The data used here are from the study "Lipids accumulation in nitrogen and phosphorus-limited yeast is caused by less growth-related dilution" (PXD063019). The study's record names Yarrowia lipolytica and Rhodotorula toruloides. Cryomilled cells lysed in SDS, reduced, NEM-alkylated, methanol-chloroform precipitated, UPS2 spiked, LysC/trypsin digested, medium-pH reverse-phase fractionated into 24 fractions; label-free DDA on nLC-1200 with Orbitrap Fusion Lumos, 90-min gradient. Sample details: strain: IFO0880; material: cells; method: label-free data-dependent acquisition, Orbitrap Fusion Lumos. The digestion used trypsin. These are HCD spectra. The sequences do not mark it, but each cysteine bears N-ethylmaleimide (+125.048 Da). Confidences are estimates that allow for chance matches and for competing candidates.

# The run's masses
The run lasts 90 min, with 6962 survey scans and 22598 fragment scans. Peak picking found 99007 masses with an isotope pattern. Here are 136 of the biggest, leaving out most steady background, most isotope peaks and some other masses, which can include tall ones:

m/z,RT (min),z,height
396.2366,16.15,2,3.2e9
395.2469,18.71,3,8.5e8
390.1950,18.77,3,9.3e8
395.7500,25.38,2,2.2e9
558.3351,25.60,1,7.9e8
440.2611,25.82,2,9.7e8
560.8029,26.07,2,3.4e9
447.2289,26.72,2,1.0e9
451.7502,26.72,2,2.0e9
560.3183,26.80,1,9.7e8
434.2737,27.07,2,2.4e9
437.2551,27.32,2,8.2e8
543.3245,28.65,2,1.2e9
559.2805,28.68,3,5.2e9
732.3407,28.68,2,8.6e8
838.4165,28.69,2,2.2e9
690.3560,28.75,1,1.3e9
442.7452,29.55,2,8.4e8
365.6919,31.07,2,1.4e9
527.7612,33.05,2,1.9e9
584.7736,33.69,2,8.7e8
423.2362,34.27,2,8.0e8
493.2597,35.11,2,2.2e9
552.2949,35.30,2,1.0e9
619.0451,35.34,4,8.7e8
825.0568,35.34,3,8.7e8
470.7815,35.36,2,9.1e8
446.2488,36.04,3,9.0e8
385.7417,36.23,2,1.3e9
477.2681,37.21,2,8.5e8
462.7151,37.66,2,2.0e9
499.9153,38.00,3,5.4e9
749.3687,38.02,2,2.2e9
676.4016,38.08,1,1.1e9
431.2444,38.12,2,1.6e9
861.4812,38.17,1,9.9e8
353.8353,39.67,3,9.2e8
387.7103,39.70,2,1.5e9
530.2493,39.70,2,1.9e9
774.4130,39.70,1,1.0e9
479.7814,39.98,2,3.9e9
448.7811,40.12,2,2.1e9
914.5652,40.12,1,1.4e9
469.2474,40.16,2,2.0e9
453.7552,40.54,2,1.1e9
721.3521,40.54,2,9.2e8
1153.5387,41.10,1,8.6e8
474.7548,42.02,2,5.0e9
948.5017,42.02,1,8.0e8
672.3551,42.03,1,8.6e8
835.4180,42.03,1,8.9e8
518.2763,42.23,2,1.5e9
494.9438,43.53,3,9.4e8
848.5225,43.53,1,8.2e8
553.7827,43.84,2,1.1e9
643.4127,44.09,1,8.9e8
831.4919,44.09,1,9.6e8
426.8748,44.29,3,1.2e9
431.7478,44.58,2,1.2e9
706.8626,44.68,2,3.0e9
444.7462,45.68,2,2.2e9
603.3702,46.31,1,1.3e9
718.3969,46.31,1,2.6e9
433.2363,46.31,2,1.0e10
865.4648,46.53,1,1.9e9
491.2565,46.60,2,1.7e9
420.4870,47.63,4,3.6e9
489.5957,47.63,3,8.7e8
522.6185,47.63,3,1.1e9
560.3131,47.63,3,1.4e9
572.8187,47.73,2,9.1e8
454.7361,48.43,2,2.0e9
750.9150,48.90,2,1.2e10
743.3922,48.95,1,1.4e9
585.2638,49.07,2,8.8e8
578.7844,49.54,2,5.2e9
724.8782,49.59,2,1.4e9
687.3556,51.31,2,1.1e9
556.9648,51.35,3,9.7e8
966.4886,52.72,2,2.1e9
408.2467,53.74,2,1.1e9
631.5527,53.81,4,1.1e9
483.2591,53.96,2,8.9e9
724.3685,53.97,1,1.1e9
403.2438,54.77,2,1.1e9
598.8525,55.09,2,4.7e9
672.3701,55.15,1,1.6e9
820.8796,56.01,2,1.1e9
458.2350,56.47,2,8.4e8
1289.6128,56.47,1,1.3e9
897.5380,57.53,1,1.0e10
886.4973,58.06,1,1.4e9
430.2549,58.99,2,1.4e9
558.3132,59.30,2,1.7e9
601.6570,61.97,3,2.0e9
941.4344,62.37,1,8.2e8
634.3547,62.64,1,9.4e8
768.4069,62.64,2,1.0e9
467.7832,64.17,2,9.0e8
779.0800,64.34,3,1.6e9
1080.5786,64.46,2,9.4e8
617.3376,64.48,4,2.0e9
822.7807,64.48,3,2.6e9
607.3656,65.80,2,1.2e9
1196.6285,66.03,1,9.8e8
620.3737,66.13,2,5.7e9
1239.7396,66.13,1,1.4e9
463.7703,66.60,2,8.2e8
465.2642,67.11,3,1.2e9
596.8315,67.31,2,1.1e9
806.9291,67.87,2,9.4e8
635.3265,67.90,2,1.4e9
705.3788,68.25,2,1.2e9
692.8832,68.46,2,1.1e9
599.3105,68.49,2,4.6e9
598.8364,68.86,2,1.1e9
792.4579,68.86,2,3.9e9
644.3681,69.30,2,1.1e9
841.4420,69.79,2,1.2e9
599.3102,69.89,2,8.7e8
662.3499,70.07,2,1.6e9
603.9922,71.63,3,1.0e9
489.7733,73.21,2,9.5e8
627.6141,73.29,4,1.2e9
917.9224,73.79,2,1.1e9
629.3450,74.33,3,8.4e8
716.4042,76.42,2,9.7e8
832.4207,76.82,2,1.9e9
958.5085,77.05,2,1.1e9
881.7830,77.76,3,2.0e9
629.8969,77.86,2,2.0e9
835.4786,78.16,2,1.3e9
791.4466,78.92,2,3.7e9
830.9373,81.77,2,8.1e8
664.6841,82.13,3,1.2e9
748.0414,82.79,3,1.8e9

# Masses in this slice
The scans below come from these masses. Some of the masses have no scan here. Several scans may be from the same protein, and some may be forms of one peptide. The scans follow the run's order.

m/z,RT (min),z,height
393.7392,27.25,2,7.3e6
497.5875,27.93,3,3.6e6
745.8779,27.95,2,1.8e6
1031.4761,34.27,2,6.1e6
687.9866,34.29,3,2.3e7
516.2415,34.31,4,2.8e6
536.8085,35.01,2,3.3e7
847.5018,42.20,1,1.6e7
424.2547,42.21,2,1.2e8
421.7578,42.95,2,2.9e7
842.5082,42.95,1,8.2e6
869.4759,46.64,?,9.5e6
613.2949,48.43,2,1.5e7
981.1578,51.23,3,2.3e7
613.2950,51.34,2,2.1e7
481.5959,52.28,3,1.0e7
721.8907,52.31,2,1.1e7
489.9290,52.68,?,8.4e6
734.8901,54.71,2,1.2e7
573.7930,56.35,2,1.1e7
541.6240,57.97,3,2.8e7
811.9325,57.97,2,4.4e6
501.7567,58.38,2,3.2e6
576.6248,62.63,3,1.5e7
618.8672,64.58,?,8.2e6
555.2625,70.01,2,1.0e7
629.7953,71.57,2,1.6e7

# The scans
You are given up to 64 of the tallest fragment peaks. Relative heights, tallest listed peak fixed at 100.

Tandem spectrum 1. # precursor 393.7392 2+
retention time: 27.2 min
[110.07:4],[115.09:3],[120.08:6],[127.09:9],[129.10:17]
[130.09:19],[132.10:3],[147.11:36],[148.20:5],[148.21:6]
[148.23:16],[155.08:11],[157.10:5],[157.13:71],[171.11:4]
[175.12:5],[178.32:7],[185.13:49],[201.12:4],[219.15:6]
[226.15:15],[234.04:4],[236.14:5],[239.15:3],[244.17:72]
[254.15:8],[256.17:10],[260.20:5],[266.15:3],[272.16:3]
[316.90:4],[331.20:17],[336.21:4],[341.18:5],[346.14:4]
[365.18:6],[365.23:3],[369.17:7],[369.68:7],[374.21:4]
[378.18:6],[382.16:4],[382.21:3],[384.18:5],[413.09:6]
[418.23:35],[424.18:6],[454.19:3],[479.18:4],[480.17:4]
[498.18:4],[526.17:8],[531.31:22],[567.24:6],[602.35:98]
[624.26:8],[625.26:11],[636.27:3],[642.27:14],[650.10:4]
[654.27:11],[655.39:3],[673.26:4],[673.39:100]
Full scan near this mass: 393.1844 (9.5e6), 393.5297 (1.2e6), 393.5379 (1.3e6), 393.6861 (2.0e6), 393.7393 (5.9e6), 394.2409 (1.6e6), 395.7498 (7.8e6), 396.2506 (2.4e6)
Proposed peptide: IAAISSPK
Certainty: 0.99
Other possibilities: none
Fragment ions: 147.11 y1, 244.17 y2, 331.20 y3, 418.23 y4, 531.31 y5, 602.35 y6, 673.39 y7, 185.13 b2, 256.17 b3, 129.10 y1-18, 130.09 y1-17, 226.15 y2-18, 157.13 a2, 201.12 internal-IS, 254.15 internal-AIS-18, 272.16 internal-AIS

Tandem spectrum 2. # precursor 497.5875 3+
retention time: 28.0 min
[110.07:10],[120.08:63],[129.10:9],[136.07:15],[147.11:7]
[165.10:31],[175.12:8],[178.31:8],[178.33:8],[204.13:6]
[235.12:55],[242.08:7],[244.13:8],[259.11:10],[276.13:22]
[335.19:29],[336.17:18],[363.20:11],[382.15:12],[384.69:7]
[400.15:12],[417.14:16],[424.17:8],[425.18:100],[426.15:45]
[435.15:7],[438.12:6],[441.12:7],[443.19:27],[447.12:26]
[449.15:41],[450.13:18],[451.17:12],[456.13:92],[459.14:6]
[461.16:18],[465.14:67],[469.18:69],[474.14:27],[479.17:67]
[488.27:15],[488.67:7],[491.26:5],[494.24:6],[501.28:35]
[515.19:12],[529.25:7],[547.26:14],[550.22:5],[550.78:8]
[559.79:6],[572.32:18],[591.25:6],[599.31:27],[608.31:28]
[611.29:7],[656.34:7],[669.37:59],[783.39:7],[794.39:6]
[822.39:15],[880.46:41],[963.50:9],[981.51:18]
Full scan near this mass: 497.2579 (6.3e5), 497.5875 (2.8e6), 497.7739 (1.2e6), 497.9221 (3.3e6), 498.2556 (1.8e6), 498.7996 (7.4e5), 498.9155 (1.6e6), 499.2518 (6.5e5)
Proposed peptide: FQPHTPNPATRPQ
Certainty: 0.99
Other possibilities: none
Fragment ions: 244.13 y2, 501.28 y4, 572.32 y5, 669.37 y6, 335.19 y6^2+, 880.46 y8, 981.51 y9, 491.26 y9^2+, 559.79 y10^2+, 608.31 y11^2+, 276.13 b2, 611.29 b5, 822.39 b7, 963.50 y9-18, 550.78 y10-18^2+, 599.31 y11-18^2+, 259.11 b2-17, 794.39 a7, 336.17 internal-PHT, 547.26 internal-PHTPN, 110.07 immonium H, 120.08 immonium F

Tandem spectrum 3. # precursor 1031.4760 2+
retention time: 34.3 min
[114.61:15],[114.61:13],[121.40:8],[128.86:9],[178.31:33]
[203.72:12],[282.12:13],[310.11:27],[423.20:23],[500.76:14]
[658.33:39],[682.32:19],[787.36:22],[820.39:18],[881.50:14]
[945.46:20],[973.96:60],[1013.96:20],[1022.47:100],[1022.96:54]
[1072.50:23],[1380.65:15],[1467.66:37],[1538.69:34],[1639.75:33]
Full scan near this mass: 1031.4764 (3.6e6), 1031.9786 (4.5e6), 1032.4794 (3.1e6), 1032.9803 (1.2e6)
Proposed peptide: DGHLTASGHNWVEGQGSGPR
Certainty: 0.99
Other possibilities: none
Fragment ions: 658.33 y7, 787.36 y8, 1072.50 y10, 1380.65 y13, 1467.66 y14, 1538.69 y15, 1639.75 y16, 820.39 y16^2+, 945.46 y18^2+, 973.96 y19^2+, 310.11 b3, 423.20 b4, 682.32 b7, 282.12 a3, 1022.47 prec-18^2+, 1022.96 prec-17^2+

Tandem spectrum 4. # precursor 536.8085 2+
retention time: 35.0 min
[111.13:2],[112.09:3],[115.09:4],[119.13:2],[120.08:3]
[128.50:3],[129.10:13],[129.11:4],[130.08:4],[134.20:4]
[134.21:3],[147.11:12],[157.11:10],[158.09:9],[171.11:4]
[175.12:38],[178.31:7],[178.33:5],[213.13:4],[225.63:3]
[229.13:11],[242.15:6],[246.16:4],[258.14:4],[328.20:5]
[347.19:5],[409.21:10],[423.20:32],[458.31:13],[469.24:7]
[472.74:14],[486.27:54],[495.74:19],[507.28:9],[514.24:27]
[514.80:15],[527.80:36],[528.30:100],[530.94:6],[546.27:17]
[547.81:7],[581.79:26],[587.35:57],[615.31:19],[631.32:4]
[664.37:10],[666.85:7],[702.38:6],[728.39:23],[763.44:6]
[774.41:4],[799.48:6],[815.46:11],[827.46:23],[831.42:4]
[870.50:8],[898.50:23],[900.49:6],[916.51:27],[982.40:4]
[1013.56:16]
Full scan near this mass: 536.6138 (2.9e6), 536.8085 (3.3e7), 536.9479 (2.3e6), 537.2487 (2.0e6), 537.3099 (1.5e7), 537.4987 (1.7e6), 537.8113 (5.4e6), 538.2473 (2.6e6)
Proposed peptide: RTIDEIVAR
Certainty: 0.99
Other possibilities: none
Fragment ions: 175.12 y1, 246.16 y2, 458.31 y4, 587.35 y5, 702.38 y6, 815.46 y7, 916.51 y8, 486.27 b4, 615.31 b5, 728.39 b6, 827.46 b7, 898.50 b8, 157.11 y1-18, 158.09 y1-17, 229.13 y2-17, 328.20 y3-17, 469.24 b4-17, 129.11 a1, 870.50 a8, 527.80 prec-18^2+, 528.30 prec-17^2+, 171.11 internal-VA, 112.09 immonium R-17

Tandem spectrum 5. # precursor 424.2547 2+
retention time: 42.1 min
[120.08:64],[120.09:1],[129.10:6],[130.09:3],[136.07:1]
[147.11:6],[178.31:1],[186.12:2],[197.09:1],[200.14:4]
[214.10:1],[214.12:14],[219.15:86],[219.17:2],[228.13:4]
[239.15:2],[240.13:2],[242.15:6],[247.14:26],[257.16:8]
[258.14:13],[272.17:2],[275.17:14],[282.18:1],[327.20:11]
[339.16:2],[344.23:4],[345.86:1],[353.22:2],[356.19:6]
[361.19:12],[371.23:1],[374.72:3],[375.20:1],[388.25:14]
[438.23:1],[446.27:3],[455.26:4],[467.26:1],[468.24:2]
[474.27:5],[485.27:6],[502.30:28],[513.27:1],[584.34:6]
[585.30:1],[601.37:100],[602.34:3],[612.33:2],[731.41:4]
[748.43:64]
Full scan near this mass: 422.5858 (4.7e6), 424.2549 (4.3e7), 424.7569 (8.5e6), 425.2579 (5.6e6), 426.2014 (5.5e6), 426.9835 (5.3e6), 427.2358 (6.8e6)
Proposed peptide: VFVNLQK
Certainty: 0.98
Other possibilities: none
Fragment ions: 147.11 y1, 275.17 y2, 388.25 y3, 502.30 y4, 601.37 y5, 748.43 y6, 374.72 y6^2+, 247.14 b2, 129.10 y1-18, 130.09 y1-17, 257.16 y2-18, 258.14 y2-17, 371.23 y3-17, 485.27 y4-17, 584.34 y5-17, 731.41 y6-17, 219.15 a2, 186.12 internal-VN-28, 200.14 internal-NL-28, 214.12 internal-VN, 228.13 internal-NL, 242.15 internal-LQ, 327.20 internal-VNL, 356.19 internal-NLQ, 361.19 internal-FVN, 455.26 internal-VNLQ, 474.27 internal-FVNL, 120.08 immonium F

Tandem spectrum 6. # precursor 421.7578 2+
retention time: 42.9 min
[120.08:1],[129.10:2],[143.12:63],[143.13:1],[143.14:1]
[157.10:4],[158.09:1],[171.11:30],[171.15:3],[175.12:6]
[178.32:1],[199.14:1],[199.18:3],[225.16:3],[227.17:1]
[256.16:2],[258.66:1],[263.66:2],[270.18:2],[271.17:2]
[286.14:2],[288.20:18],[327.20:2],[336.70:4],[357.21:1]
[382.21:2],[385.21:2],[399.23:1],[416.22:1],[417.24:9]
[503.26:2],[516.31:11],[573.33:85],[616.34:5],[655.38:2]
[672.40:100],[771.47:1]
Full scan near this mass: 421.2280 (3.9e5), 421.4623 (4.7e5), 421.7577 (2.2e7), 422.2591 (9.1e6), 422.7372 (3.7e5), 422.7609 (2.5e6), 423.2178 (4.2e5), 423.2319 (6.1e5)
Proposed peptide: AVVGVEIR
Certainty: 0.99
Other possibilities: none
Fragment ions: 175.12 y1, 288.20 y2, 417.24 y3, 516.31 y4, 258.66 y4^2+, 573.33 y5, 672.40 y6, 336.70 y6^2+, 771.47 y7, 171.11 b2, 270.18 b3, 327.20 b4, 158.09 y1-17, 271.17 y2-17, 399.23 y3-18, 655.38 y6-17, 143.12 a2, 129.10 internal-VG-28, 157.10 internal-VG, 171.15 internal-VV-28, 199.14 internal-VV, 256.16 internal-VVG, 286.14 internal-GVE, 385.21 internal-VGVE

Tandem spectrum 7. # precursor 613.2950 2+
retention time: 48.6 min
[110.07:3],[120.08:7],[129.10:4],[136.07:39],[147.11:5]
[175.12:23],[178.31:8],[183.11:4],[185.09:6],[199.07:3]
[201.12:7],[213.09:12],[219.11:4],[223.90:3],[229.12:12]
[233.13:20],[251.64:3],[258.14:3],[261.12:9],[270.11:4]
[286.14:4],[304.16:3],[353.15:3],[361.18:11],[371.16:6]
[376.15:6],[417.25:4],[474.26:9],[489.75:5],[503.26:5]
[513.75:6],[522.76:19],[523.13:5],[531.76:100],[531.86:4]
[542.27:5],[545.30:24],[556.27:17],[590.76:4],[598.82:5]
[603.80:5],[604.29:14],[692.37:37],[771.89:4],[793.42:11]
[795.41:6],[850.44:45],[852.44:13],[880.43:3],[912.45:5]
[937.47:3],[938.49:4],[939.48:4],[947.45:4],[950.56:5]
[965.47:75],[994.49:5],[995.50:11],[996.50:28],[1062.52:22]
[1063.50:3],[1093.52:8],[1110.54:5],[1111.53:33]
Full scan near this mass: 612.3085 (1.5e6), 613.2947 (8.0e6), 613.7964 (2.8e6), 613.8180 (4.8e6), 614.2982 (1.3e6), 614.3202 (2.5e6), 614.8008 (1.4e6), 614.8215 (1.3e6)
Proposed peptide: YPDGTFAIADR
Certainty: 0.99
Other possibilities: none
Fragment ions: 175.12 y1, 361.18 y3, 474.26 y4, 545.30 y5, 692.37 y6, 793.42 y7, 850.44 y8, 965.47 y9, 1062.52 y10, 531.76 y10^2+, 261.12 b2, 376.15 b3, 947.45 y9-18, 522.76 y10-18^2+, 233.13 a2, 604.29 prec-18^2+, 185.09 internal-PD-28, 213.09 internal-PD, 219.11 internal-FA, 270.11 internal-PDG, 371.16 internal-PDGT, 120.08 immonium F, 136.07 immonium Y
Further peaks fit a co-eluting peptide: LDGSGTFQLER, 2+, precursor 611.81. Ions: 229.12 b2, 286.14 b3, 304.16 y2, 417.25 y3, 937.47 y8, 994.49 y9

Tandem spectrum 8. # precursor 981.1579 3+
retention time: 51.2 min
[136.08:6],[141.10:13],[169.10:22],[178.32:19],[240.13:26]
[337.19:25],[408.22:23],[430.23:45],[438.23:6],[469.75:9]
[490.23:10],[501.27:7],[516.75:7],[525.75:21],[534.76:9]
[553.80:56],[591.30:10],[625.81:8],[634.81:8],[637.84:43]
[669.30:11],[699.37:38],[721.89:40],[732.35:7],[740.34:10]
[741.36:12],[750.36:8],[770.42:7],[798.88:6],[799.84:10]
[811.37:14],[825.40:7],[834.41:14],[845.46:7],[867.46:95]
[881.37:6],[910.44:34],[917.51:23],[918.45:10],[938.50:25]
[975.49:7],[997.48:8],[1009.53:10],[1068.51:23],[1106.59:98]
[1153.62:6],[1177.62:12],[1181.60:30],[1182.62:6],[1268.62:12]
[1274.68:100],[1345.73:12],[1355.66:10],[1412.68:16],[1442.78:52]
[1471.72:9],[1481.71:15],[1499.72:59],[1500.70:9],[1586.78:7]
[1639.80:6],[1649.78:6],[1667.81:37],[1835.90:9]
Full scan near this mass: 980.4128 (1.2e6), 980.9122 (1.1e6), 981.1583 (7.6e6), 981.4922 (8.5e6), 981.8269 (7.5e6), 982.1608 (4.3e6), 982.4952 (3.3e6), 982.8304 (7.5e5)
Proposed peptide: EGRNPDAAVSALSSGSPAPAPAAPAPTAPGEK
Certainty: 0.98
Other possibilities: none
Fragment ions: 430.23 y4, 501.27 y5, 699.37 y7, 867.46 y9, 938.50 y10, 469.75 y10^2+, 1009.53 y11, 1106.59 y12, 553.80 y12^2+, 1177.62 y13, 1274.68 y14, 637.84 y14^2+, 1345.73 y15, 1442.78 y16, 721.89 y16^2+, 669.30 b6, 740.34 b7, 811.37 b8, 910.44 b9, 997.48 b10, 1068.51 b11, 534.76 b11^2+, 1181.60 b12, 591.30 b12^2+, 1268.62 b13, 634.81 b13^2+, 1355.66 b14, 1412.68 b15, 1499.72 b16, 750.36 b16^2+, 798.88 b17^2+, 1667.81 b18, 834.41 b18^2+, 1835.90 b20, 918.45 b20^2+, 490.23 b10-18^2+, 525.75 b11-18^2+, 625.81 b13-18^2+, 1481.71 b16-18, 741.36 b16-18^2+, 1649.78 b18-18, 825.40 b18-18^2+, 1471.72 a16, 1639.80 a18, 975.49 prec-17^3+, 141.10 internal-PA-28, 169.10 internal-PA, 240.13 internal-APA, 337.19 internal-PAPA, 408.22 internal-PAPAA, 438.23 internal-PAPTA

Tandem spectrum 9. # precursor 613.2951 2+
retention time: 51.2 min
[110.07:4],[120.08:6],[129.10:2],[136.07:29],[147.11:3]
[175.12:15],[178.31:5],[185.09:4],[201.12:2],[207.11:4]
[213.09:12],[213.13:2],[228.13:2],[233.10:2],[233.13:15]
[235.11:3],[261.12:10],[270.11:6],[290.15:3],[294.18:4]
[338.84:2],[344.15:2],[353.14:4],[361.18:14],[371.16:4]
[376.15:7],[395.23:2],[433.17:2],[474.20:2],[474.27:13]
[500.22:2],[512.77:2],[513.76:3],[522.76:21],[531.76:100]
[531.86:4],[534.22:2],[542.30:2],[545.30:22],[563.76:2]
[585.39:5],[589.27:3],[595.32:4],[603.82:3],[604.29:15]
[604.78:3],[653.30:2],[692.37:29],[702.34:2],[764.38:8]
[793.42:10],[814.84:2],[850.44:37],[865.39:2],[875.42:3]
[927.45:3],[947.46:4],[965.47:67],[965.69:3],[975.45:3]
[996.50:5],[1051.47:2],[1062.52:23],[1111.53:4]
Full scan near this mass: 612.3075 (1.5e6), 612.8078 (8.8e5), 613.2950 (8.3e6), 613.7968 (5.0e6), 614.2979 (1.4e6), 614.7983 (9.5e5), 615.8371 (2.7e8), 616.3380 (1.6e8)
Same precursor as scan 7, but 3 min later. The peaks in common include scan 7's y4, y5, y6, y7, y8, y9, y10 and y10^2+.
Proposed peptide: YPDGTFAIADR
Certainty: 0.99
Other possibilities: none
Fragment ions: 175.12 y1, 290.15 y2, 361.18 y3, 474.27 y4, 545.30 y5, 692.37 y6, 793.42 y7, 850.44 y8, 965.47 y9, 1062.52 y10, 531.76 y10^2+, 261.12 b2, 376.15 b3, 433.17 b4, 534.22 b5, 1051.47 b10, 344.15 y3-17, 947.46 y9-18, 522.76 y10-18^2+, 233.13 a2, 604.29 prec-18^2+, 604.78 prec-17^2+, 185.09 internal-PD-28, 213.09 internal-PD, 270.11 internal-PDG, 371.16 internal-PDGT, 120.08 immonium F, 136.07 immonium Y

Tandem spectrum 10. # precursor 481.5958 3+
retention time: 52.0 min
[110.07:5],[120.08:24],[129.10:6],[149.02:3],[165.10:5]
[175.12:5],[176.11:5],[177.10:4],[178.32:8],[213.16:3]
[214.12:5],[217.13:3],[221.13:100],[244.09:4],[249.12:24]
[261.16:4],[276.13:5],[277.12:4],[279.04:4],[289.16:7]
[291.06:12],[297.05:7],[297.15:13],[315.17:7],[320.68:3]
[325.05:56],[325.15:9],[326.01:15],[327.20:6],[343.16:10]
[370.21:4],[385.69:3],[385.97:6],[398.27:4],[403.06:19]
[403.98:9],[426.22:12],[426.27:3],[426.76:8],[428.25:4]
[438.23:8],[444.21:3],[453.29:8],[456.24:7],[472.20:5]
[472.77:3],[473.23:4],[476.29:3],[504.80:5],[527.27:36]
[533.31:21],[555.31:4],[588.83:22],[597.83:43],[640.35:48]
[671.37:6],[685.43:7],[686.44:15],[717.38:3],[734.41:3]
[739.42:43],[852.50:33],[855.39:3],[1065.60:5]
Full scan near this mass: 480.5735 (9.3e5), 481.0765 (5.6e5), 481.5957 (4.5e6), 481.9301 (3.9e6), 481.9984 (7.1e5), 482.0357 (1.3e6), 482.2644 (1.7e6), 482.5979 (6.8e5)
Proposed peptide: TFEGGVLVITHNR
Certainty: 0.99
Other possibilities: none
Fragment ions: 175.12 y1, 289.16 y2, 426.22 y3, 527.27 y4, 640.35 y5, 320.68 y5^2+, 739.42 y6, 370.21 y6^2+, 852.50 y7, 426.76 y7^2+, 476.29 y8^2+, 504.80 y9^2+, 1065.60 y10, 533.31 y10^2+, 597.83 y11^2+, 671.37 y12^2+, 249.12 b2, 588.83 y11-18^2+, 221.13 a2, 213.16 internal-VL, 214.12 internal-GGV, 244.09 internal-EGG, 277.12 internal-FE, 327.20 internal-GGVL, 343.16 internal-EGGV, 110.07 immonium H, 120.08 immonium F

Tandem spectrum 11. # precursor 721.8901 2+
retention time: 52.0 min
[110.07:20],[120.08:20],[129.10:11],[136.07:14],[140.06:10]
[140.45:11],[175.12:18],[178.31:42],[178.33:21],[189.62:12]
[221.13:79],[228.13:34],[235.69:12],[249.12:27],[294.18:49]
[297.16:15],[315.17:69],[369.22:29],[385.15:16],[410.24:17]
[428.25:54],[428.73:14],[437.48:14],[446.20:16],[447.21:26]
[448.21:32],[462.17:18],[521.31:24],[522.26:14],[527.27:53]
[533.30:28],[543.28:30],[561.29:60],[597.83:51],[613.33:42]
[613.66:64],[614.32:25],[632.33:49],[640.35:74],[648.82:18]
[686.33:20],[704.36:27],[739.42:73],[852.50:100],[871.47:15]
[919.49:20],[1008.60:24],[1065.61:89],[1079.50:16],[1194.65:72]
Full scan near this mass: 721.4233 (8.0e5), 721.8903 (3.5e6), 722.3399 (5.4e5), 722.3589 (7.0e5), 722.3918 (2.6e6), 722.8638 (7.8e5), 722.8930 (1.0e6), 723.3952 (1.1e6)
The same neutral mass as scan 10, at another charge and at about the same time. Recurring here: that scan's b2, y1, y4, y5, y6, y7, y10 and y11^2+.
Proposed peptide: TFEGGVLVITHNR
Certainty: 0.99
Other possibilities: none
Fragment ions: 175.12 y1, 527.27 y4, 640.35 y5, 739.42 y6, 852.50 y7, 1008.60 y9, 1065.61 y10, 1194.65 y11, 597.83 y11^2+, 249.12 b2, 704.36 b7, 221.13 a2, 110.07 immonium H, 120.08 immonium F

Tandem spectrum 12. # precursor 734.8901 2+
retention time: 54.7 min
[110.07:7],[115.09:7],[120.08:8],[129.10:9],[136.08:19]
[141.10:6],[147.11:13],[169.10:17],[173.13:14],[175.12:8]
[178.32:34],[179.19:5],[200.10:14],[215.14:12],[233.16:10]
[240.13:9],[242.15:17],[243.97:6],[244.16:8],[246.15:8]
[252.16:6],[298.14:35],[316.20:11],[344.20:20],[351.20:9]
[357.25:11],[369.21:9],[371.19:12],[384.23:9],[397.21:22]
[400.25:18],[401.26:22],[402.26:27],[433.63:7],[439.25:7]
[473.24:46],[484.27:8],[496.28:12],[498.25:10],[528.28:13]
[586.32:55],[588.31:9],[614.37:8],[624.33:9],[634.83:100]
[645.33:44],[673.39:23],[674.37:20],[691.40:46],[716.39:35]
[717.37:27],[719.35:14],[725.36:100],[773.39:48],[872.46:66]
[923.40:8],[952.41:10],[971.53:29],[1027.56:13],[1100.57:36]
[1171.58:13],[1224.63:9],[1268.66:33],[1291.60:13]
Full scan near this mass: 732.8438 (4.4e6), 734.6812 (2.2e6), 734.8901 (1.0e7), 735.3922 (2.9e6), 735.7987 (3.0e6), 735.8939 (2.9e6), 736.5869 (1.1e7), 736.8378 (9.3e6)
Proposed peptide: SLPAEVVQGVNEAR
Certainty: 0.99
Other possibilities: none
Fragment ions: 175.12 y1, 246.15 y2, 588.31 y5, 645.33 y6, 773.39 y7, 872.46 y8, 971.53 y9, 1100.57 y10, 1268.66 y12, 634.83 y12^2+, 369.21 b4, 498.25 b5, 351.20 b4-18, 173.13 a2, 298.14 internal-PAE, 397.21 internal-PAEV, 496.28 internal-PAEVV

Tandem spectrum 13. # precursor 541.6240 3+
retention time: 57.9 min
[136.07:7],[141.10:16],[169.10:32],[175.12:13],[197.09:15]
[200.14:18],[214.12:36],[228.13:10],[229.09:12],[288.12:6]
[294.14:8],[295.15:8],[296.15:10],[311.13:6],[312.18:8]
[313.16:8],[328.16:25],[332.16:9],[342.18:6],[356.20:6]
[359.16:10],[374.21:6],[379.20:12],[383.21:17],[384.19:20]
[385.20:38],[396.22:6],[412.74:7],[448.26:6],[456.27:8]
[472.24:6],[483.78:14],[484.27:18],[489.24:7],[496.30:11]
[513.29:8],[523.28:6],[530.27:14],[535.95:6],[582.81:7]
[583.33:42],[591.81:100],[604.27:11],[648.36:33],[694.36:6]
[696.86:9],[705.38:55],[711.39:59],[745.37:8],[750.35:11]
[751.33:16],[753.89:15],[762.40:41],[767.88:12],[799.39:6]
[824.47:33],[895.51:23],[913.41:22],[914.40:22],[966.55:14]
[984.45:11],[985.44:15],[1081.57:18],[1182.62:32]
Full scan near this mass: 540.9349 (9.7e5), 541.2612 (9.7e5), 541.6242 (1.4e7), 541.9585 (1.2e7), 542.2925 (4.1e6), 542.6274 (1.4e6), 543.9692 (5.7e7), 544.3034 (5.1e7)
Proposed peptide: VNNITDAAIQSLAHR
Certainty: 0.99
Other possibilities: none
Fragment ions: 175.12 y1, 312.18 y2, 383.21 y3, 496.30 y4, 583.33 y5, 711.39 y6, 356.20 y6^2+, 824.47 y7, 412.74 y7^2+, 895.51 y8, 448.26 y8^2+, 966.55 y9, 483.78 y9^2+, 1081.57 y10, 1182.62 y11, 591.81 y11^2+, 648.36 y12^2+, 705.38 y13^2+, 762.40 y14^2+, 214.12 b2, 328.16 b3, 799.39 b8, 295.15 y2-17, 694.36 y6-17, 582.81 y11-18^2+, 696.86 y13-17^2+, 753.89 y14-17^2+, 197.09 b2-17, 311.13 b3-17, 535.95 prec-17^3+, 200.14 internal-NI-28, 228.13 internal-NI, 229.09 internal-NN, 288.12 internal-TDA, 342.18 internal-NNI, 359.16 internal-TDAA

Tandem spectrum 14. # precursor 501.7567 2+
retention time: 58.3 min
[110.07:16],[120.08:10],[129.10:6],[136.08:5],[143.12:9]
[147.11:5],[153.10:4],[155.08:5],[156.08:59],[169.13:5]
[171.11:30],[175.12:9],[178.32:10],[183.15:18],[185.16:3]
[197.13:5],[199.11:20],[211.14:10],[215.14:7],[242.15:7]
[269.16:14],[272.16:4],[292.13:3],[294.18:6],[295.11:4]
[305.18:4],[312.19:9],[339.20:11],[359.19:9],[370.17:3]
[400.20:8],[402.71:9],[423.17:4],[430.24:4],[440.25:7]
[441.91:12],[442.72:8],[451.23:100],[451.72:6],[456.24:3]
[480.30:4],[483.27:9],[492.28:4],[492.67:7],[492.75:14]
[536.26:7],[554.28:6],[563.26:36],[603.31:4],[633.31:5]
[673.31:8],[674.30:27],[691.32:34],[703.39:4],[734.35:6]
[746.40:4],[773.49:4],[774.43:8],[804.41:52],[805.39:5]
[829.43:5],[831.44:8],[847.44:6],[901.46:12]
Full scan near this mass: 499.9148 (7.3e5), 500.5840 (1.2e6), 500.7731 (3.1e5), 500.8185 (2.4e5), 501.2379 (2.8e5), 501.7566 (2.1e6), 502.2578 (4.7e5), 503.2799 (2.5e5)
Proposed peptide: TPLQYMLH
Certainty: 0.99
Other possibilities: none
Fragment ions: 156.08 y1, 269.16 y2, 400.20 y3, 563.26 y4, 691.32 y5, 804.41 y6, 402.71 y6^2+, 901.46 y7, 451.23 y7^2+, 199.11 b2, 312.19 b3, 440.25 b4, 603.31 b5, 734.35 b6, 847.44 b7, 674.30 y5-17, 442.72 y7-17^2+, 294.18 b3-18, 829.43 b7-18, 171.11 a2, 492.75 prec-18^2+, 183.15 internal-PL-28, 211.14 internal-PL, 242.15 internal-LQ, 292.13 internal-QY, 295.11 internal-YM, 339.20 internal-PLQ, 423.17 internal-QYM, 536.26 internal-LQYM, 633.31 internal-PLQYM, 110.07 immonium H, 136.08 immonium Y

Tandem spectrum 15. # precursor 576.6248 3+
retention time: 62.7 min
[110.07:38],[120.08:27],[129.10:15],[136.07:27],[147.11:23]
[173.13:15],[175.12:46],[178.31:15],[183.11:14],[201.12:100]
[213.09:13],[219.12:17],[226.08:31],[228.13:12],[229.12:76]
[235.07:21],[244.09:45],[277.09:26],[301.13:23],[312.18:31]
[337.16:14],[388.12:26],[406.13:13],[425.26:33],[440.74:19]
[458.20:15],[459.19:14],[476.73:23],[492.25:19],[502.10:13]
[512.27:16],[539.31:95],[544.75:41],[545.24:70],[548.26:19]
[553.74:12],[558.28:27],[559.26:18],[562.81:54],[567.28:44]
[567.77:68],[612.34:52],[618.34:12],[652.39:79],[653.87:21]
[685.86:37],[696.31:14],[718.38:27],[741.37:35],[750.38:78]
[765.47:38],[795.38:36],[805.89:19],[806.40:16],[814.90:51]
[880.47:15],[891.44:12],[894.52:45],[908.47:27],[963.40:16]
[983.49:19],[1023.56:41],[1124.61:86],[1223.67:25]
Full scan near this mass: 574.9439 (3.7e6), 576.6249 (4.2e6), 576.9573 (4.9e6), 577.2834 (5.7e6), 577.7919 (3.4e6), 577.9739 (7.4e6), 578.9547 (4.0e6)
Proposed peptide: VEEM(+15.99)VTEELLNLHR
Certainty: 0.99
Other possibilities: none
Fragment ions: 175.12 y1, 312.18 y2, 425.26 y3, 539.31 y4, 652.39 y5, 765.47 y6, 894.52 y7, 1023.56 y8, 512.27 y8^2+, 1124.61 y9, 562.81 y9^2+, 1223.67 y10, 612.34 y10^2+, 685.86 y11^2+, 750.38 y12^2+, 814.90 y13^2+, 229.12 b2, 963.40 b8, 718.38 y12-64^2+, 741.37 y12-18^2+, 805.89 y13-18^2+, 806.40 y13-17^2+, 201.12 a2, 228.13 internal-LN, 277.09 internal-EM(+15.99), 388.12 internal-EEM(+15.99)-18, 406.13 internal-EEM(+15.99), 110.07 immonium H

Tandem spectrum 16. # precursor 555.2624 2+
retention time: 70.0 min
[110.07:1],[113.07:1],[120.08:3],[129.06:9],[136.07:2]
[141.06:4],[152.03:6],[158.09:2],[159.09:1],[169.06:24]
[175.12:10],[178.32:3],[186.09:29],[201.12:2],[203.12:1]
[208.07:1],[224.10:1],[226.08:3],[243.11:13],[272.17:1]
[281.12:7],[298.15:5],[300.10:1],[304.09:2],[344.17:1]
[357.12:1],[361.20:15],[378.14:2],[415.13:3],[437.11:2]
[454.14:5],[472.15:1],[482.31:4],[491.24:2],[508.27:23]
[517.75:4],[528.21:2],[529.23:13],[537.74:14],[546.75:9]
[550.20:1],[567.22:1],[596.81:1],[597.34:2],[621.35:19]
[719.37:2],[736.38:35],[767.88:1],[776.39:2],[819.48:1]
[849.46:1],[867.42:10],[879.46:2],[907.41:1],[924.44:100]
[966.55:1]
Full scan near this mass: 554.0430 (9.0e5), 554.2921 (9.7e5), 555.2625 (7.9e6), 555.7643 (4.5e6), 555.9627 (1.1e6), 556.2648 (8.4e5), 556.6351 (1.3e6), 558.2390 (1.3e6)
Proposed peptide: GQGMDLFWR
Certainty: 0.99
Other possibilities: none
Fragment ions: 175.12 y1, 361.20 y2, 508.27 y3, 621.35 y4, 736.38 y5, 867.42 y6, 924.44 y7, 186.09 b2, 243.11 b3, 344.17 y2-17, 491.24 y3-17, 907.41 y7-17, 517.75 y8-18^2+, 169.06 b2-17, 226.08 b3-17, 357.12 b4-17, 472.15 b5-17, 158.09 a2, 546.75 prec-17^2+, 304.09 internal-GMD, 120.08 immonium F, 159.09 immonium W

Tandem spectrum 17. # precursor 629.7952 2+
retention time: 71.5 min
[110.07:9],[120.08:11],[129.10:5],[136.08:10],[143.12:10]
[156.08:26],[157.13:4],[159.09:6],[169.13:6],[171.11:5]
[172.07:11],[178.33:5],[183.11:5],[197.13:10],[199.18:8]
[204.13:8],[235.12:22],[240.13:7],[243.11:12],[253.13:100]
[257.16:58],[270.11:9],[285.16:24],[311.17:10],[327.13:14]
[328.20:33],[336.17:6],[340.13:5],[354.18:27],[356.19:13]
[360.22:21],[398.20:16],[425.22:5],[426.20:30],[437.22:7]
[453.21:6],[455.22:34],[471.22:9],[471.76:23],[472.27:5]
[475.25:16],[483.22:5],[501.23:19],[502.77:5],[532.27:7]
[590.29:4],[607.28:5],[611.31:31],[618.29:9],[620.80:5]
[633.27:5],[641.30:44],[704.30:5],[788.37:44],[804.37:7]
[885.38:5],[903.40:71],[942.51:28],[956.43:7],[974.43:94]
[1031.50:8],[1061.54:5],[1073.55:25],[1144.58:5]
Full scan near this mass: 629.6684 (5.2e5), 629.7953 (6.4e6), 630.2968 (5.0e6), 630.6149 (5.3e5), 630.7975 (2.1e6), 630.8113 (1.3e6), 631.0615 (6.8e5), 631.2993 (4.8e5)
Proposed peptide: GGGLADFWTTPH
Certainty: 0.99
Other possibilities: none
Fragment ions: 156.08 y1, 253.13 y2, 354.18 y3, 455.22 y4, 641.30 y5, 788.37 y6, 903.40 y7, 974.43 y8, 172.07 b3, 285.16 b4, 356.19 b5, 471.22 b6, 618.29 b7, 804.37 b8, 235.12 y2-18, 336.17 y3-18, 437.22 y4-18, 885.38 y7-18, 956.43 y8-18, 453.21 b6-18, 257.16 a4, 328.20 a5, 590.29 a7, 143.12 internal-GL-28, 171.11 internal-GL, 110.07 immonium H, 120.08 immonium F, 159.09 immonium W

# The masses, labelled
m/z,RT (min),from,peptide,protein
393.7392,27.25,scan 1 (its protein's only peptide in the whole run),IAAISSPK,BY PROTMAP: gi|472583313|gb|EMS20956.1| serine/threonine-protein kinase TTK/MPS1 [Rhodosporidium toruloides NP11] gi|647401718|emb|CDR48073.1| RHTO0S16e00672g1_1 [Rhodosporidium toruloides] (A0A0K3CJU9) (rests on one peptide)
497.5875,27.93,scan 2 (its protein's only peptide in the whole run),FQPHTPNPATRPQ,Hydroxymethylglutaryl-CoA synthase (A0A2T0AFE1) (rests on one peptide)
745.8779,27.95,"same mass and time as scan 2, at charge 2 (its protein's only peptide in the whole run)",FQPHTPNPATRPQ,Hydroxymethylglutaryl-CoA synthase (A0A2T0AFE1) (rests on one peptide)
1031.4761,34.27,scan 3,DGHLTASGHNWVEGQGSGPR,Elongation factor 3 (A0A0K3CMT4)
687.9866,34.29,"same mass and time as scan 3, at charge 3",DGHLTASGHNWVEGQGSGPR,Elongation factor 3 (A0A0K3CMT4)
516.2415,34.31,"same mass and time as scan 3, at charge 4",DGHLTASGHNWVEGQGSGPR,Elongation factor 3 (A0A0K3CMT4)
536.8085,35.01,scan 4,RTIDEIVAR,Elongation factor 3 (A0A0K3CMT4)
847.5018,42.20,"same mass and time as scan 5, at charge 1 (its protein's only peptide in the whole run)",VFVNLQK,Ribose-5-phosphate isomerase (A0A0K3CC83) (rests on one peptide)
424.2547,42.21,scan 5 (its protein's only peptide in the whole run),VFVNLQK,Ribose-5-phosphate isomerase (A0A0K3CC83) (rests on one peptide)
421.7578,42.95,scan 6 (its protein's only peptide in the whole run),AVVGVEIR,Negative transcriptional regulator family protein (A0A0K3CL58) (rests on one peptide)
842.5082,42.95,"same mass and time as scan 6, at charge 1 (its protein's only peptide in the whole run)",AVVGVEIR,Negative transcriptional regulator family protein (A0A0K3CL58) (rests on one peptide)
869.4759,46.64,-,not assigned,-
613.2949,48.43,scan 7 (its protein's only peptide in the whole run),YPDGTFAIADR,RHTO0S01e13212g1_1 (A0A061AL59) (rests on one peptide)
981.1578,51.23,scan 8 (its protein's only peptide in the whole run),EGRNPDAAVSALSSGSPAPAPAAPAPTAPGEK,BY PROTMAP: gi|472582786|gb|EMS20457.1| DNA-binding protein [Rhodosporidium toruloides NP11] gi|647402043|emb|CDR48350.1| RHTO0S17e01750g1_1 [Rhodosporidium toruloides] (A0A0K3CN33) (rests on one peptide)
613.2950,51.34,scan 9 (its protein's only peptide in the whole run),YPDGTFAIADR,RHTO0S01e13212g1_1 (A0A061AL59) (rests on one peptide)
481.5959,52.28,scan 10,TFEGGVLVITHNR,Elongation factor 3 (A0A0K3CMT4)
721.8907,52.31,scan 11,TFEGGVLVITHNR,Elongation factor 3 (A0A0K3CMT4)
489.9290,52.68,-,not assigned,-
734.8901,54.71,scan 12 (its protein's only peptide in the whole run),SLPAEVVQGVNEAR,RHTO0S02e00628g1_1 (A0A061AFL4) (rests on one peptide)
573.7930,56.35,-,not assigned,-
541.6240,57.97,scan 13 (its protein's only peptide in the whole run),VNNITDAAIQSLAHR,BY PROTMAP: gi|342320871|gb|EGU12809.1| SCF E3 ubiquitin ligase complex F-box protein grrA [Rhodotorula glutinis ATCC 204091] (A0A0K3CCV1) (rests on one peptide)
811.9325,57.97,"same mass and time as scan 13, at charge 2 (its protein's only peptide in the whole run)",VNNITDAAIQSLAHR,BY PROTMAP: gi|342320871|gb|EGU12809.1| SCF E3 ubiquitin ligase complex F-box protein grrA [Rhodotorula glutinis ATCC 204091] (A0A0K3CCV1) (rests on one peptide)
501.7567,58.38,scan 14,TPLQYMLH,Elongation factor 3 (A0A0K3CMT4)
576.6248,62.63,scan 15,VEEM(+15.99)VTEELLNLHR,"(2E,6E)-farnesyl diphosphate synthase (A0A0K3CJ78)"
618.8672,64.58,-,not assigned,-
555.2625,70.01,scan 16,GQGMDLFWR,"(2E,6E)-farnesyl diphosphate synthase (A0A0K3CJ78)"
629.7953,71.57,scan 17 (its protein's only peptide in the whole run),GGGLADFWTTPH,Sugar phosphate phosphatase (A0A2S9ZZ22) (rests on one peptide)

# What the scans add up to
- Scans 3, 4, 10, 11 and 14: 4 peptides of Elongation factor 3 (FGENESH: predicted gene_12.28, A0A0K3CMT4). These scans cover residues 791-798, 837-845, 971-983 and 998-1017 of its 1073 residues.
- Scans 15 and 16: 2 peptides of (2E,6E)-farnesyl diphosphate synthase (FGENESH: predicted gene_9.205, A0A0K3CJ78). These scans cover residues 129-151 of its 359 residues.